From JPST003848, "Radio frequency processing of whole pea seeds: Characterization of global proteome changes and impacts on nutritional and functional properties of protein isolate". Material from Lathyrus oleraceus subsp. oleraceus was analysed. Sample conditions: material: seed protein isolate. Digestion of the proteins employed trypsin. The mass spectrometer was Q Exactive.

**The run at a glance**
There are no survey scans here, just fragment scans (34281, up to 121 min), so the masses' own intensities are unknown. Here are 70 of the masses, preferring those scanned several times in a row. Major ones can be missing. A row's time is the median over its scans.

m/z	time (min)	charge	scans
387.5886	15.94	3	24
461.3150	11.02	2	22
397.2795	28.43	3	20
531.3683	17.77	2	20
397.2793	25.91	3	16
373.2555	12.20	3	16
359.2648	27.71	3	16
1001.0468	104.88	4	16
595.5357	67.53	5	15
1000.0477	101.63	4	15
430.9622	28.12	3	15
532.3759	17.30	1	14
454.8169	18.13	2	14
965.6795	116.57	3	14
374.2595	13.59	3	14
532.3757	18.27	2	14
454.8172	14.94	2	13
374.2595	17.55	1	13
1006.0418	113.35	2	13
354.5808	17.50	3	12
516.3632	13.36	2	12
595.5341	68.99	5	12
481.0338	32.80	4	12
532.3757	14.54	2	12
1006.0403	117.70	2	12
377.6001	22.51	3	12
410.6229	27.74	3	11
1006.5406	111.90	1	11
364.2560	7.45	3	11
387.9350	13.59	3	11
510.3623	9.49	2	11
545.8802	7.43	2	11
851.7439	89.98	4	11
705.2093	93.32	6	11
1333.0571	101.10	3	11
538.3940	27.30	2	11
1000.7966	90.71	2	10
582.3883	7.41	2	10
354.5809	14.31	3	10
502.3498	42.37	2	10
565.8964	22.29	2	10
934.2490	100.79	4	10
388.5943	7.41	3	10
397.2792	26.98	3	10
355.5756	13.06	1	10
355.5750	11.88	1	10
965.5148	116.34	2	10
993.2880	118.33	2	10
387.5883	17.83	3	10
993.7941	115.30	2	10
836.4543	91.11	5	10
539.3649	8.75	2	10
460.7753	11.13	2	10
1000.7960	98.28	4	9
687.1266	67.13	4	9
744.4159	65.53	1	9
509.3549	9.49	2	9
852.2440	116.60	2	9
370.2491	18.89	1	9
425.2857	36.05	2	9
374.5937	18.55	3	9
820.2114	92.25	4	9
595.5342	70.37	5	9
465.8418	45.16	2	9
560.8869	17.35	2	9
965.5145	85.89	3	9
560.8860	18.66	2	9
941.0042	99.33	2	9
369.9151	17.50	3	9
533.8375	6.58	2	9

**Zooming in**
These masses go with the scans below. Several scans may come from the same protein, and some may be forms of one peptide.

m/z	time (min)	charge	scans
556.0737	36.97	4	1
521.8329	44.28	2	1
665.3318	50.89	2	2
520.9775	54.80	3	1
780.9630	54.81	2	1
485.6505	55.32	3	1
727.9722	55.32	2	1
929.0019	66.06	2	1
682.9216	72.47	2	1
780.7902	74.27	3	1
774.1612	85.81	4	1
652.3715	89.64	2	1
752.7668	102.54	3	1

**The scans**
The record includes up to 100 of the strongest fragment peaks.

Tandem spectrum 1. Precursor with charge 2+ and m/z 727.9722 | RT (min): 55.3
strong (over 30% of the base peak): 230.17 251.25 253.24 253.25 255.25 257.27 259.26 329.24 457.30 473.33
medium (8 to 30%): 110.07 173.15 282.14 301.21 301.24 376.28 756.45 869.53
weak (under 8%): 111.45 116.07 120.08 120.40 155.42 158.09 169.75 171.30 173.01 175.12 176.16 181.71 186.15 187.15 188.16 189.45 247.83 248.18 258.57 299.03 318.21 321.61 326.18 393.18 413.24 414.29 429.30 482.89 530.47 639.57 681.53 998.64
Peak labels: [(376.28, "y_1"), (473.33, "y_2"), (998.64, "y_7"), (329.24, "b_1"), (457.30, "b_2"), (756.45, "b_5"), (869.53, "b_6"), (301.24, "a_1"), (429.30, "a_2"), (413.24, "int(PTTL)"), (230.17, "whole tag")]
Candidate: [+229.1629]-VQPTTLIPK[+229.1629]
P(correct): 98%
Protein: Hydroxymethylglutaryl-CoA synthase (KIW84_025302, A0A9D4YIV0)

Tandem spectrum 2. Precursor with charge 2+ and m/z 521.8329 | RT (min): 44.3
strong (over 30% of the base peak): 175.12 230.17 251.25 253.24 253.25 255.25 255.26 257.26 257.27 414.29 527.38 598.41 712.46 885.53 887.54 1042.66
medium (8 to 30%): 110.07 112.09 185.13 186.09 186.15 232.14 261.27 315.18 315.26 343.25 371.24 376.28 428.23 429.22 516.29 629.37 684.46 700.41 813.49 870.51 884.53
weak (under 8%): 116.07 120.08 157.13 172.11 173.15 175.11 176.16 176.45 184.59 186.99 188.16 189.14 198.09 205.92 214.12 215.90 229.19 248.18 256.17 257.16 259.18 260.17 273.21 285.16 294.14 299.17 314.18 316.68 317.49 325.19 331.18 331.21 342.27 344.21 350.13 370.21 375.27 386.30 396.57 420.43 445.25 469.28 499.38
Peak labels: [(175.12, "y_1"), (232.14, "y_2"), (331.21, "y_3"), (445.25, "y_4"), (516.29, "y_5"), (629.37, "y_6"), (700.41, "y_7"), (343.25, "b_1"), (414.29, "b_2"), (527.38, "b_3"), (598.41, "b_4"), (712.46, "b_5"), (314.18, "y_3-NH3"), (428.23, "y_4-NH3"), (315.26, "a_1"), (386.30, "a_2"), (499.38, "a_3"), (684.46, "a_5"), (1042.66, "parent"), (256.17, "int(AIA)"), (285.16, "int(ANV)"), (299.17, "int(IAN)"), (370.21, "int(AIAN)"), (112.09, "imm. R-NH3"), (230.17, "whole tag")]
Candidate: [+229.1629]-LAIANVGR
P(correct): 99%
Protein: Variant 2, multicatalytic endopeptidase (KIW84_060305, A0A9D4W281)

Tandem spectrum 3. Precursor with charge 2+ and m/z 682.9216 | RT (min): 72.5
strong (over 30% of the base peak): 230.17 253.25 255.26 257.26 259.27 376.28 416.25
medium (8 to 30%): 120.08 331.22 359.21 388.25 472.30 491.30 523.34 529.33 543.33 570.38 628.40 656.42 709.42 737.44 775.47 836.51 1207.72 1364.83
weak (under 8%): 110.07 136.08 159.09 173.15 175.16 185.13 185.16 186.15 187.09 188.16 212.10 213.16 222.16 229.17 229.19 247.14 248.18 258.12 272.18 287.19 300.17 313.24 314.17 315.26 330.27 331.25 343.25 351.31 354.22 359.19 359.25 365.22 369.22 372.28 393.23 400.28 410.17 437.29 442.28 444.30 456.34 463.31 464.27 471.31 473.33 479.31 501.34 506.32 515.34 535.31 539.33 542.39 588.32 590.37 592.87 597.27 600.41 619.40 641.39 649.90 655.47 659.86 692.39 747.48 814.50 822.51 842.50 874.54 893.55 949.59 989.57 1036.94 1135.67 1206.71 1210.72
Peak labels: [(376.28, "y_1"), (491.30, "y_2"), (590.37, "y_3"), (737.44, "y_4"), (369.22, "y_4++"), (836.51, "y_5"), (949.59, "y_6"), (416.25, "b_1"), (529.33, "b_2"), (628.40, "b_3"), (775.47, "b_4"), (874.54, "b_5"), (989.57, "b_6"), (359.25, "y_1-NH3"), (388.25, "a_1"), (501.34, "a_2"), (600.41, "a_3"), (747.48, "a_4"), (1364.83, "parent"), (120.08, "imm. F"), (159.09, "imm. W"), (230.17, "whole tag")]
Candidate: [+229.1629]-WLVFVDK[+229.1629]
P(correct): 90%
Protein: Uncharacterized protein (KIW84_013199, A0A9D5GXQ1)

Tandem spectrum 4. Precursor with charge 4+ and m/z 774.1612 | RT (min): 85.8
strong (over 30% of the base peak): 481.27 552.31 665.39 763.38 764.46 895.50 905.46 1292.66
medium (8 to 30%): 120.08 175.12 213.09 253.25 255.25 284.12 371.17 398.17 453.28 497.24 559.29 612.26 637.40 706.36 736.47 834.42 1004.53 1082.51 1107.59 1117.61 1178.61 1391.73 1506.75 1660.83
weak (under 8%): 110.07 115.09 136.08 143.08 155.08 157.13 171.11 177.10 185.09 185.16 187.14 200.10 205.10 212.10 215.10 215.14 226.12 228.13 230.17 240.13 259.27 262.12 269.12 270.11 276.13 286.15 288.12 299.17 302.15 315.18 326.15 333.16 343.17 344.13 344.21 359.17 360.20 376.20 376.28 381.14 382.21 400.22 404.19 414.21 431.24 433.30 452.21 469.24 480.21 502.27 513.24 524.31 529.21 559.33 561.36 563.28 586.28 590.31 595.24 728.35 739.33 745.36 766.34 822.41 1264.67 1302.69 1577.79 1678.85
Peak labels: [(175.12, "y_1"), (360.20, "y_3"), (431.24, "y_4"), (502.27, "y_5"), (559.29, "y_6"), (706.36, "y_7"), (763.38, "y_8"), (834.42, "y_9"), (905.46, "y_10"), (1004.53, "y_11"), (1117.61, "y_12"), (1302.69, "y_14"), (344.21, "b_1"), (481.27, "b_2"), (552.31, "b_3"), (665.39, "b_4"), (764.46, "b_5"), (895.50, "b_6"), (1107.59, "b_8"), (1178.61, "b_9"), (1292.66, "b_10"), (1391.73, "b_11"), (1506.75, "b_12"), (1577.79, "b_13"), (1678.85, "b_14"), (286.15, "y_2-NH3"), (343.17, "y_3-NH3"), (414.21, "y_4-NH3"), (1660.83, "b_14-H2O"), (453.28, "a_2"), (524.31, "a_3"), (637.40, "a_4"), (736.47, "a_5"), (1264.67, "a_10"), (115.09, "int(AA-CO)"), (143.08, "int(AA)"), (171.11, "int(VA)"), (177.10, "int(GF-CO)"), (185.09, "int(PD-CO)"), (187.14, "int(TI-CO)"), (200.10, "int(AAG)"), (205.10, "int(GF)"), (213.09, "int(PD)"), (215.10, "int(VD)"), (215.14, "int(TI)"), (228.13, "int(IN)"), (262.12, "int(GFG)"), (270.11, "int(DAT-H2O)"), (276.13, "int(AGF)"), (284.12, "int(PDA)"), (288.12, "int(DAT)"), (299.17, "int(INA)"), (333.16, "int(AGFG)"), (344.13, "int(MPD)"), (398.17, "int(PDAN)"), (400.22, "int(ATIN)"), (497.24, "int(PDANV)"), (612.26, "int(PDANVD)"), (110.07, "imm. H"), (120.08, "imm. F"), (230.17, "whole tag")]
Candidate: [+229.1629]-NHAIVMPDANVDATINALVAAGFGAAGQR
P(correct): 99%
Protein: methylmalonate-semialdehyde dehydrogenase (CoA acylating) (KIW84_072668, A0A9D4VLW2)

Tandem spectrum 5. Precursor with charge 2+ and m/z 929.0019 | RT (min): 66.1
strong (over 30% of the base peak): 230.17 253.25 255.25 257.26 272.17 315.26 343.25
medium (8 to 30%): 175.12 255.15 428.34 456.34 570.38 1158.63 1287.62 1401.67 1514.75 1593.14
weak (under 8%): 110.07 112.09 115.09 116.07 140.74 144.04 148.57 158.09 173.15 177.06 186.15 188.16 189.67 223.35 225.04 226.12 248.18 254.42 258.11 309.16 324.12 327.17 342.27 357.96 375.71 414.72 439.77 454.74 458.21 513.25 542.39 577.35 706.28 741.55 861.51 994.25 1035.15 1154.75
Peak labels: [(175.12, "y_1"), (272.17, "y_2"), (1287.62, "y_11"), (1401.67, "y_12"), (1514.75, "y_13"), (343.25, "b_1"), (456.34, "b_2"), (570.38, "b_3"), (1158.63, "b_8"), (158.09, "y_1-NH3"), (255.15, "y_2-NH3"), (315.26, "a_1"), (428.34, "a_2"), (542.39, "a_3"), (226.12, "int(PQ)"), (258.11, "int(QE)"), (309.16, "int(PQT-H2O)"), (327.17, "int(PQT)"), (458.21, "int(PQTM)"), (112.09, "imm. R-NH3"), (230.17, "whole tag")]
Candidate: [+229.1629]-LINPQTMMLGQEPR
P(correct): 90%
Protein: Variant 2, multicatalytic endopeptidase (KIW84_060305, A0A9D4W281)

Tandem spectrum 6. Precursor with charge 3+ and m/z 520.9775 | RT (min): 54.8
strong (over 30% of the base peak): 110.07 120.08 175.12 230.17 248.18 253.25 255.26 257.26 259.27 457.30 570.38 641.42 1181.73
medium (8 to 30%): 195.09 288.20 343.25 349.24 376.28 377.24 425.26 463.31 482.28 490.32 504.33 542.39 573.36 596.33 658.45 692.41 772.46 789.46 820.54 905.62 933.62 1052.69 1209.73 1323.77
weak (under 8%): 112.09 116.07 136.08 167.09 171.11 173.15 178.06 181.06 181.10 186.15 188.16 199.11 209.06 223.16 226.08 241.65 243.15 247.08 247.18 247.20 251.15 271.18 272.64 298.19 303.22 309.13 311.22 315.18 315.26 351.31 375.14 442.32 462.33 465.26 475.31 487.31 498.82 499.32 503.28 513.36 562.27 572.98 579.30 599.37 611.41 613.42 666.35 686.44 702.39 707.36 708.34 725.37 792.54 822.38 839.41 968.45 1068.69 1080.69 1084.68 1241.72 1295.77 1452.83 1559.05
Peak labels: [(376.28, "y_1"), (504.33, "y_2"), (692.41, "y_4"), (789.46, "y_5"), (343.25, "b_1"), (457.30, "b_2"), (570.38, "b_3"), (641.42, "b_4"), (772.46, "b_5"), (487.31, "y_2-NH3"), (573.36, "y_3-H2O"), (315.26, "a_1"), (542.39, "a_3"), (613.42, "a_4"), (230.17, "whole tag")]
Candidate: [+229.1629]-INLAMPTSQK[+229.1629]
P(correct): 99%
Protein: methylmalonate-semialdehyde dehydrogenase (CoA acylating) (KIW84_072668, A0A9D4VLW2)

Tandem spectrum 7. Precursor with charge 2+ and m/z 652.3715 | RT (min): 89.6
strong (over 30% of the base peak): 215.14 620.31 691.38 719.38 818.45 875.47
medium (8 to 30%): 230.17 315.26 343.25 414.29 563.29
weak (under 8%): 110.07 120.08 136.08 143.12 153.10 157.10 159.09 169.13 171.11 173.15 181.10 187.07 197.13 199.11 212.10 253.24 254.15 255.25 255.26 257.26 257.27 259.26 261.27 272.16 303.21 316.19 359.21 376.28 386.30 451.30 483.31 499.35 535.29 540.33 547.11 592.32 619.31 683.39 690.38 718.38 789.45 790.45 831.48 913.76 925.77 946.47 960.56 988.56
Peak labels: [(215.14, "y_2"), (316.19, "y_3"), (343.25, "b_1"), (414.29, "b_2"), (563.29, "b_3"), (620.31, "b_4"), (719.38, "b_5"), (818.45, "b_6"), (875.47, "b_7"), (988.56, "b_8"), (197.13, "y_2-H2O"), (315.26, "a_1"), (386.30, "a_2"), (535.29, "a_3"), (592.32, "a_4"), (691.38, "a_5"), (790.45, "a_6"), (960.56, "a_8"), (143.12, "int(GL-CO)"), (157.10, "int(GV)"), (171.11, "int(GL)"), (181.10, "int(TP-H2O)"), (199.11, "int(TP)"), (254.15, "int(GLT-H2O)"), (272.16, "int(GLT)"), (230.17, "whole tag")]
Candidate: [+229.1629]-LAC[+45.9877]GVVGLTPV
P(correct): 90%
Protein: Superoxide dismutase [Cu-Zn], chloroplastic (SODCP, P11964)

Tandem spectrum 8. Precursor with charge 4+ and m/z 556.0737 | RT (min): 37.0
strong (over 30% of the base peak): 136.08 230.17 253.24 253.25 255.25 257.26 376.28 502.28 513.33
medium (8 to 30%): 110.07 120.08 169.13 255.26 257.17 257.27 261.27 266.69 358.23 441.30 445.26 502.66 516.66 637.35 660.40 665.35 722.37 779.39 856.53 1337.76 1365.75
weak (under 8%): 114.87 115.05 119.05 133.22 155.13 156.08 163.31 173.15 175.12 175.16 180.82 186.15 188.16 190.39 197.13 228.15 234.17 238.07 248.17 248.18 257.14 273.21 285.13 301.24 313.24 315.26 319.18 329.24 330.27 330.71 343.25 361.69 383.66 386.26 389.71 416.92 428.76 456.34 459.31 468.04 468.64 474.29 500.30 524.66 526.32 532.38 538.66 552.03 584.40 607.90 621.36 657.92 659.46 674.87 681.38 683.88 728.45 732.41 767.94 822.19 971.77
Peak labels: [(376.28, "y_1"), (513.33, "y_2"), (257.17, "y_2++"), (660.40, "y_3"), (330.71, "y_3++"), (856.53, "y_5"), (428.76, "y_5++"), (657.92, "y_7++"), (358.23, "b_1"), (445.26, "b_2"), (502.28, "b_3"), (665.35, "b_4"), (722.37, "b_5"), (779.39, "b_6"), (1365.75, "b_9"), (674.87, "b_9-NH3++"), (474.29, "a_3"), (637.35, "a_4"), (1337.76, "a_9"), (110.07, "imm. H"), (120.08, "imm. F"), (136.08, "imm. Y"), (230.17, "whole tag")]
Candidate: [+229.1629]-QSGYGGQTK[+229.1629]PVFHK[+229.1629]
P(correct): 99%
Protein: 40s ribosomal protein L44e (KIW84_072471, A0A9D4ZUE3)

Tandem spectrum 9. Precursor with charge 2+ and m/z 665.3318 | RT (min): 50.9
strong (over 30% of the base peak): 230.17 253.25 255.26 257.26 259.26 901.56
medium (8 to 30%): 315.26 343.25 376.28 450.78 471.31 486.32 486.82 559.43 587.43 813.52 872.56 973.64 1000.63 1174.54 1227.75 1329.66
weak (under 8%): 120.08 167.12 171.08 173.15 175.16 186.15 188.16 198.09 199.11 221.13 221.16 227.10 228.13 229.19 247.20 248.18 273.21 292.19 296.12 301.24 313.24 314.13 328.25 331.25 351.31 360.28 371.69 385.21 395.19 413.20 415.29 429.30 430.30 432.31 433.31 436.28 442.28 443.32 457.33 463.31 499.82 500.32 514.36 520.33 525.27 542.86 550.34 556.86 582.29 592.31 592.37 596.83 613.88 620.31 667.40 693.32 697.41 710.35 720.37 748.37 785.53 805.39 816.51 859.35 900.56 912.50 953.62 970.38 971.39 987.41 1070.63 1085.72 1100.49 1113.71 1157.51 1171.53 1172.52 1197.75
Peak labels: [(376.28, "y_1"), (525.27, "y_2"), (582.29, "y_3"), (710.35, "y_4"), (859.35, "y_5"), (987.41, "y_6"), (343.25, "b_1"), (471.31, "b_2"), (620.31, "b_3"), (748.37, "b_4"), (805.39, "b_5"), (693.32, "y_4-NH3"), (970.38, "y_6-NH3"), (315.26, "a_1"), (443.32, "a_2"), (592.31, "a_3"), (720.37, "a_4"), (1329.66, "parent"), (230.17, "whole tag"), (971.39, "y_6-NH3 isotope")]
Candidate: [+229.1629]-LQC[+45.9877]QGC[+45.9877]K[+229.1629]
P(correct): 90%
Protein: 40s ribosomal protein L44e (KIW84_072471, A0A9D4ZUE3)

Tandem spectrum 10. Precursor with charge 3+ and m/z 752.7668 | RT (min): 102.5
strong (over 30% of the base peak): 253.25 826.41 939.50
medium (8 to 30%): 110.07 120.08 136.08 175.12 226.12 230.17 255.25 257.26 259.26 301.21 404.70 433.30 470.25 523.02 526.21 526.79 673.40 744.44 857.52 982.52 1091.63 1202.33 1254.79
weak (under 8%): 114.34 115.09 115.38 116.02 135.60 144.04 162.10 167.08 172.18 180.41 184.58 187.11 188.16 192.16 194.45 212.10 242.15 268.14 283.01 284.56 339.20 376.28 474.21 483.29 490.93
Peak labels: [(175.12, "y_1"), (673.40, "y_6"), (744.44, "y_7"), (857.52, "y_8"), (1091.63, "y_10"), (301.21, "b_1"), (826.41, "b_6"), (939.50, "b_7"), (526.21, "int(PPTDD)"), (136.08, "imm. Y"), (230.17, "whole tag")]
Candidate: [+229.1629]-APPTDDLLLYAIAASVLQR
P(correct): 90%
Protein: Rab-GAP TBC domain-containing protein (KIW84_061009, A0A9D5A639)

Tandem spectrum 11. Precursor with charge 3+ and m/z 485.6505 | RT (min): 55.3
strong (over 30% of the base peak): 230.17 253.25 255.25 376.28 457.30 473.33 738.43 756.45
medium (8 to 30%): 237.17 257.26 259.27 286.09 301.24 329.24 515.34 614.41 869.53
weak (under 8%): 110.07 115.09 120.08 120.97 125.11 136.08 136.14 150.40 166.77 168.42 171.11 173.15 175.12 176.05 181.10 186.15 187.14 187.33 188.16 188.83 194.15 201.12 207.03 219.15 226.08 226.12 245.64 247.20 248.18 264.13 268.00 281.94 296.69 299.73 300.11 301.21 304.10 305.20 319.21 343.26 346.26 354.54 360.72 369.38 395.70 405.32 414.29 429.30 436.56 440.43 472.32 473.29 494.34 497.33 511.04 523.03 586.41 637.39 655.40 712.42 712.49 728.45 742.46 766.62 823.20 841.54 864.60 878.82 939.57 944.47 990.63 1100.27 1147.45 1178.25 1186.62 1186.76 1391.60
The same neutral mass as scan 1, in a different charge state and at about the same time. Shared peaks include that scan's b_1, b_2, b_5, b_6, y_1 and y_2.
Peak labels: [(376.28, "y_1"), (473.33, "y_2"), (237.17, "y_2++"), (329.24, "b_1"), (457.30, "b_2"), (655.40, "b_4"), (756.45, "b_5"), (869.53, "b_6"), (637.39, "b_4-H2O"), (738.43, "b_5-H2O"), (301.24, "a_1"), (429.30, "a_2"), (728.45, "a_5"), (841.54, "a_6"), (226.12, "int(QP)"), (230.17, "whole tag")]
Candidate: [+229.1629]-VQPTTLIPK[+229.1629]
P(correct): 99%
Protein: Hydroxymethylglutaryl-CoA synthase (KIW84_025302, A0A9D4YIV0)

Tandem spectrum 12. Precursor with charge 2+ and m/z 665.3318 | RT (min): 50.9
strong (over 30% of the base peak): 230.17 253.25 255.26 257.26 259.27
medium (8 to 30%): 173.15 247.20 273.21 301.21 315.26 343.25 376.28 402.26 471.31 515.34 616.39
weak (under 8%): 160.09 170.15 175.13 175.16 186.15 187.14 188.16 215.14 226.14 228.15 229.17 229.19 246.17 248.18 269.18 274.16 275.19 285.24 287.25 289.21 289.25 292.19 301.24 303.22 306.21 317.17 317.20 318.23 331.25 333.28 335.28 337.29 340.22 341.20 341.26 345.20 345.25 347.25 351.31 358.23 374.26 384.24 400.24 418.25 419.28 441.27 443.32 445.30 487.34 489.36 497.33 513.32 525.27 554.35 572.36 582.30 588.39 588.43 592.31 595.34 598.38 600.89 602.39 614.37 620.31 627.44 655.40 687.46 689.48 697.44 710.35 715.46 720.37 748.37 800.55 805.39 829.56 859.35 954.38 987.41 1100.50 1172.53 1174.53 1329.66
The same precursor as scan 9 and at about the same time. Recurring here: that scan's b_4, b_5, y_1, y_2, y_3, y_4, y_5 and y_6.
Peak labels: [(376.28, "y_1"), (525.27, "y_2"), (582.30, "y_3"), (710.35, "y_4"), (859.35, "y_5"), (987.41, "y_6"), (343.25, "b_1"), (471.31, "b_2"), (620.31, "b_3"), (748.37, "b_4"), (805.39, "b_5"), (954.38, "b_6"), (315.26, "a_1"), (443.32, "a_2"), (592.31, "a_3"), (720.37, "a_4"), (1329.66, "parent"), (230.17, "whole tag")]
Candidate: [+229.1629]-LQC[+45.9877]QGC[+45.9877]K[+229.1629]
P(correct): 90%
Protein: 40s ribosomal protein L44e (KIW84_072471, A0A9D4ZUE3)

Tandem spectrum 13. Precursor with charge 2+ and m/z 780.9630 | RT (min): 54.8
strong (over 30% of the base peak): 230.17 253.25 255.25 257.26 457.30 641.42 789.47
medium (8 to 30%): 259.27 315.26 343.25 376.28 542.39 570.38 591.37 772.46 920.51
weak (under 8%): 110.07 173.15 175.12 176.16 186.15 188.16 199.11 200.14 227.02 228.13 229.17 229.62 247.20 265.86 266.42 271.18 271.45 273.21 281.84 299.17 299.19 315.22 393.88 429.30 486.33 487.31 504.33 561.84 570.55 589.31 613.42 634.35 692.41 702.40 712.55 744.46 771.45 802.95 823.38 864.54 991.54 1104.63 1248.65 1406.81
The same neutral mass as scan 6, in a different charge state and at about the same time. The peaks in common include scan 6's b_2, b_3, b_4, b_5, y_1, y_2, y_4 and y_5.
Peak labels: [(376.28, "y_1"), (504.33, "y_2"), (591.37, "y_3"), (692.41, "y_4"), (789.47, "y_5"), (920.51, "y_6"), (991.54, "y_7"), (1104.63, "y_8"), (343.25, "b_1"), (457.30, "b_2"), (570.38, "b_3"), (641.42, "b_4"), (772.46, "b_5"), (486.33, "y_2-H2O"), (487.31, "y_2-NH3"), (771.45, "y_5-H2O"), (315.26, "a_1"), (429.30, "a_2"), (542.39, "a_3"), (613.42, "a_4"), (744.46, "a_5"), (199.11, "int(PT)"), (200.14, "int(NL-CO)"), (228.13, "int(NL)"), (299.17, "int(NLA)"), (230.17, "whole tag")]
Candidate: [+229.1629]-INLAMPTSQK[+229.1629]
P(correct): 99%
Protein: methylmalonate-semialdehyde dehydrogenase (CoA acylating) (KIW84_072668, A0A9D4VLW2)

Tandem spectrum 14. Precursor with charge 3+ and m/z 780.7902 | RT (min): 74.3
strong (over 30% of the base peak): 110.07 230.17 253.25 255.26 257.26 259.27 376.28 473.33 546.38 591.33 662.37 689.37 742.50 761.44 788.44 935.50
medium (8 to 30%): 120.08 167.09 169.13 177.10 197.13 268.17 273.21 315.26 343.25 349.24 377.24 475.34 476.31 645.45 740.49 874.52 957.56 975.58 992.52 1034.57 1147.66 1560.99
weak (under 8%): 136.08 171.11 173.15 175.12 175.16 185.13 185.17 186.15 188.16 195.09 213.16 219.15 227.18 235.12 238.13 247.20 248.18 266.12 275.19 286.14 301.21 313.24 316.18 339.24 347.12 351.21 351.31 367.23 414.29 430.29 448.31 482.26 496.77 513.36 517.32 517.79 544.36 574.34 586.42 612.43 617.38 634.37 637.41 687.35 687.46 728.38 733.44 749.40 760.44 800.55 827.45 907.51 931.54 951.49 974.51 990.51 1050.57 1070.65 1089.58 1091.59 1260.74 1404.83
Peak labels: none made
Candidate: no peptide assigned
Some peaks fit a peptide that may have been co-isolated: [+229.1629]-FVDAVLTIPK[+229.1629], 2+, precursor 780.99. Ions: y_1 376.28, y_2 473.33, b_2 476.31, y_3 586.42, b_3 591.33, b_4 662.37, y_4 687.46, b_5 761.44, y_5 800.55, b_6 874.52

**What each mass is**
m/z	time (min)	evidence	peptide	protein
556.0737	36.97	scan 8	[+229.1629]-QSGYGGQTK[+229.1629]PVFHK[+229.1629]	40s ribosomal protein L44e (A0A9D4ZUE3)
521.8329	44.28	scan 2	[+229.1629]-LAIANVGR	Variant 2, multicatalytic endopeptidase (A0A9D4W281)
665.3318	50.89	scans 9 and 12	[+229.1629]-LQC[+45.9877]QGC[+45.9877]K[+229.1629]	40s ribosomal protein L44e (A0A9D4ZUE3)
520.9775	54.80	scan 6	[+229.1629]-INLAMPTSQK[+229.1629]	methylmalonate-semialdehyde dehydrogenase (CoA acylating) (A0A9D4VLW2)
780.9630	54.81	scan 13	[+229.1629]-INLAMPTSQK[+229.1629]	methylmalonate-semialdehyde dehydrogenase (CoA acylating) (A0A9D4VLW2)
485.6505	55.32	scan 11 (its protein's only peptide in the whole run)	[+229.1629]-VQPTTLIPK[+229.1629]	Hydroxymethylglutaryl-CoA synthase (A0A9D4YIV0) (rests on one peptide)
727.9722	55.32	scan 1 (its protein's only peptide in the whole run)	[+229.1629]-VQPTTLIPK[+229.1629]	Hydroxymethylglutaryl-CoA synthase (A0A9D4YIV0) (rests on one peptide)
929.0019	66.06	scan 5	[+229.1629]-LINPQTMMLGQEPR	Variant 2, multicatalytic endopeptidase (A0A9D4W281)
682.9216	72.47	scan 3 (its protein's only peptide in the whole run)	[+229.1629]-WLVFVDK[+229.1629]	Uncharacterized protein (A0A9D5GXQ1) (rests on one peptide)
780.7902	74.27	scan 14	not assigned	-
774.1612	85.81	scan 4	[+229.1629]-NHAIVMPDANVDATINALVAAGFGAAGQR	methylmalonate-semialdehyde dehydrogenase (CoA acylating) (A0A9D4VLW2)
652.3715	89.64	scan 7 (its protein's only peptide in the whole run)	[+229.1629]-LAC[+45.9877]GVVGLTPV	SODCP (rests on one peptide)
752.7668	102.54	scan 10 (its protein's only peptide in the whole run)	[+229.1629]-APPTDDLLLYAIAASVLQR	Rab-GAP TBC domain-containing protein (A0A9D5A639) (rests on one peptide)

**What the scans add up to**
- Scans 2 and 5: 2 peptides of Variant 2, multicatalytic endopeptidase (KIW84_060305, A0A9D4W281). These scans cover residues 166-179 and 274-281 of its 313 residues.
- Scans 4, 6 and 13: 2 peptides of methylmalonate-semialdehyde dehydrogenase (CoA acylating) (KIW84_072668, A0A9D4VLW2). These scans cover residues 323-351 and 560-569 of its 570 residues.
- Scans 8, 9 and 12: 2 peptides of 40s ribosomal protein L44e (KIW84_072471, A0A9D4ZUE3). These scans cover residues 75-88 and 100-106 of its 133 residues.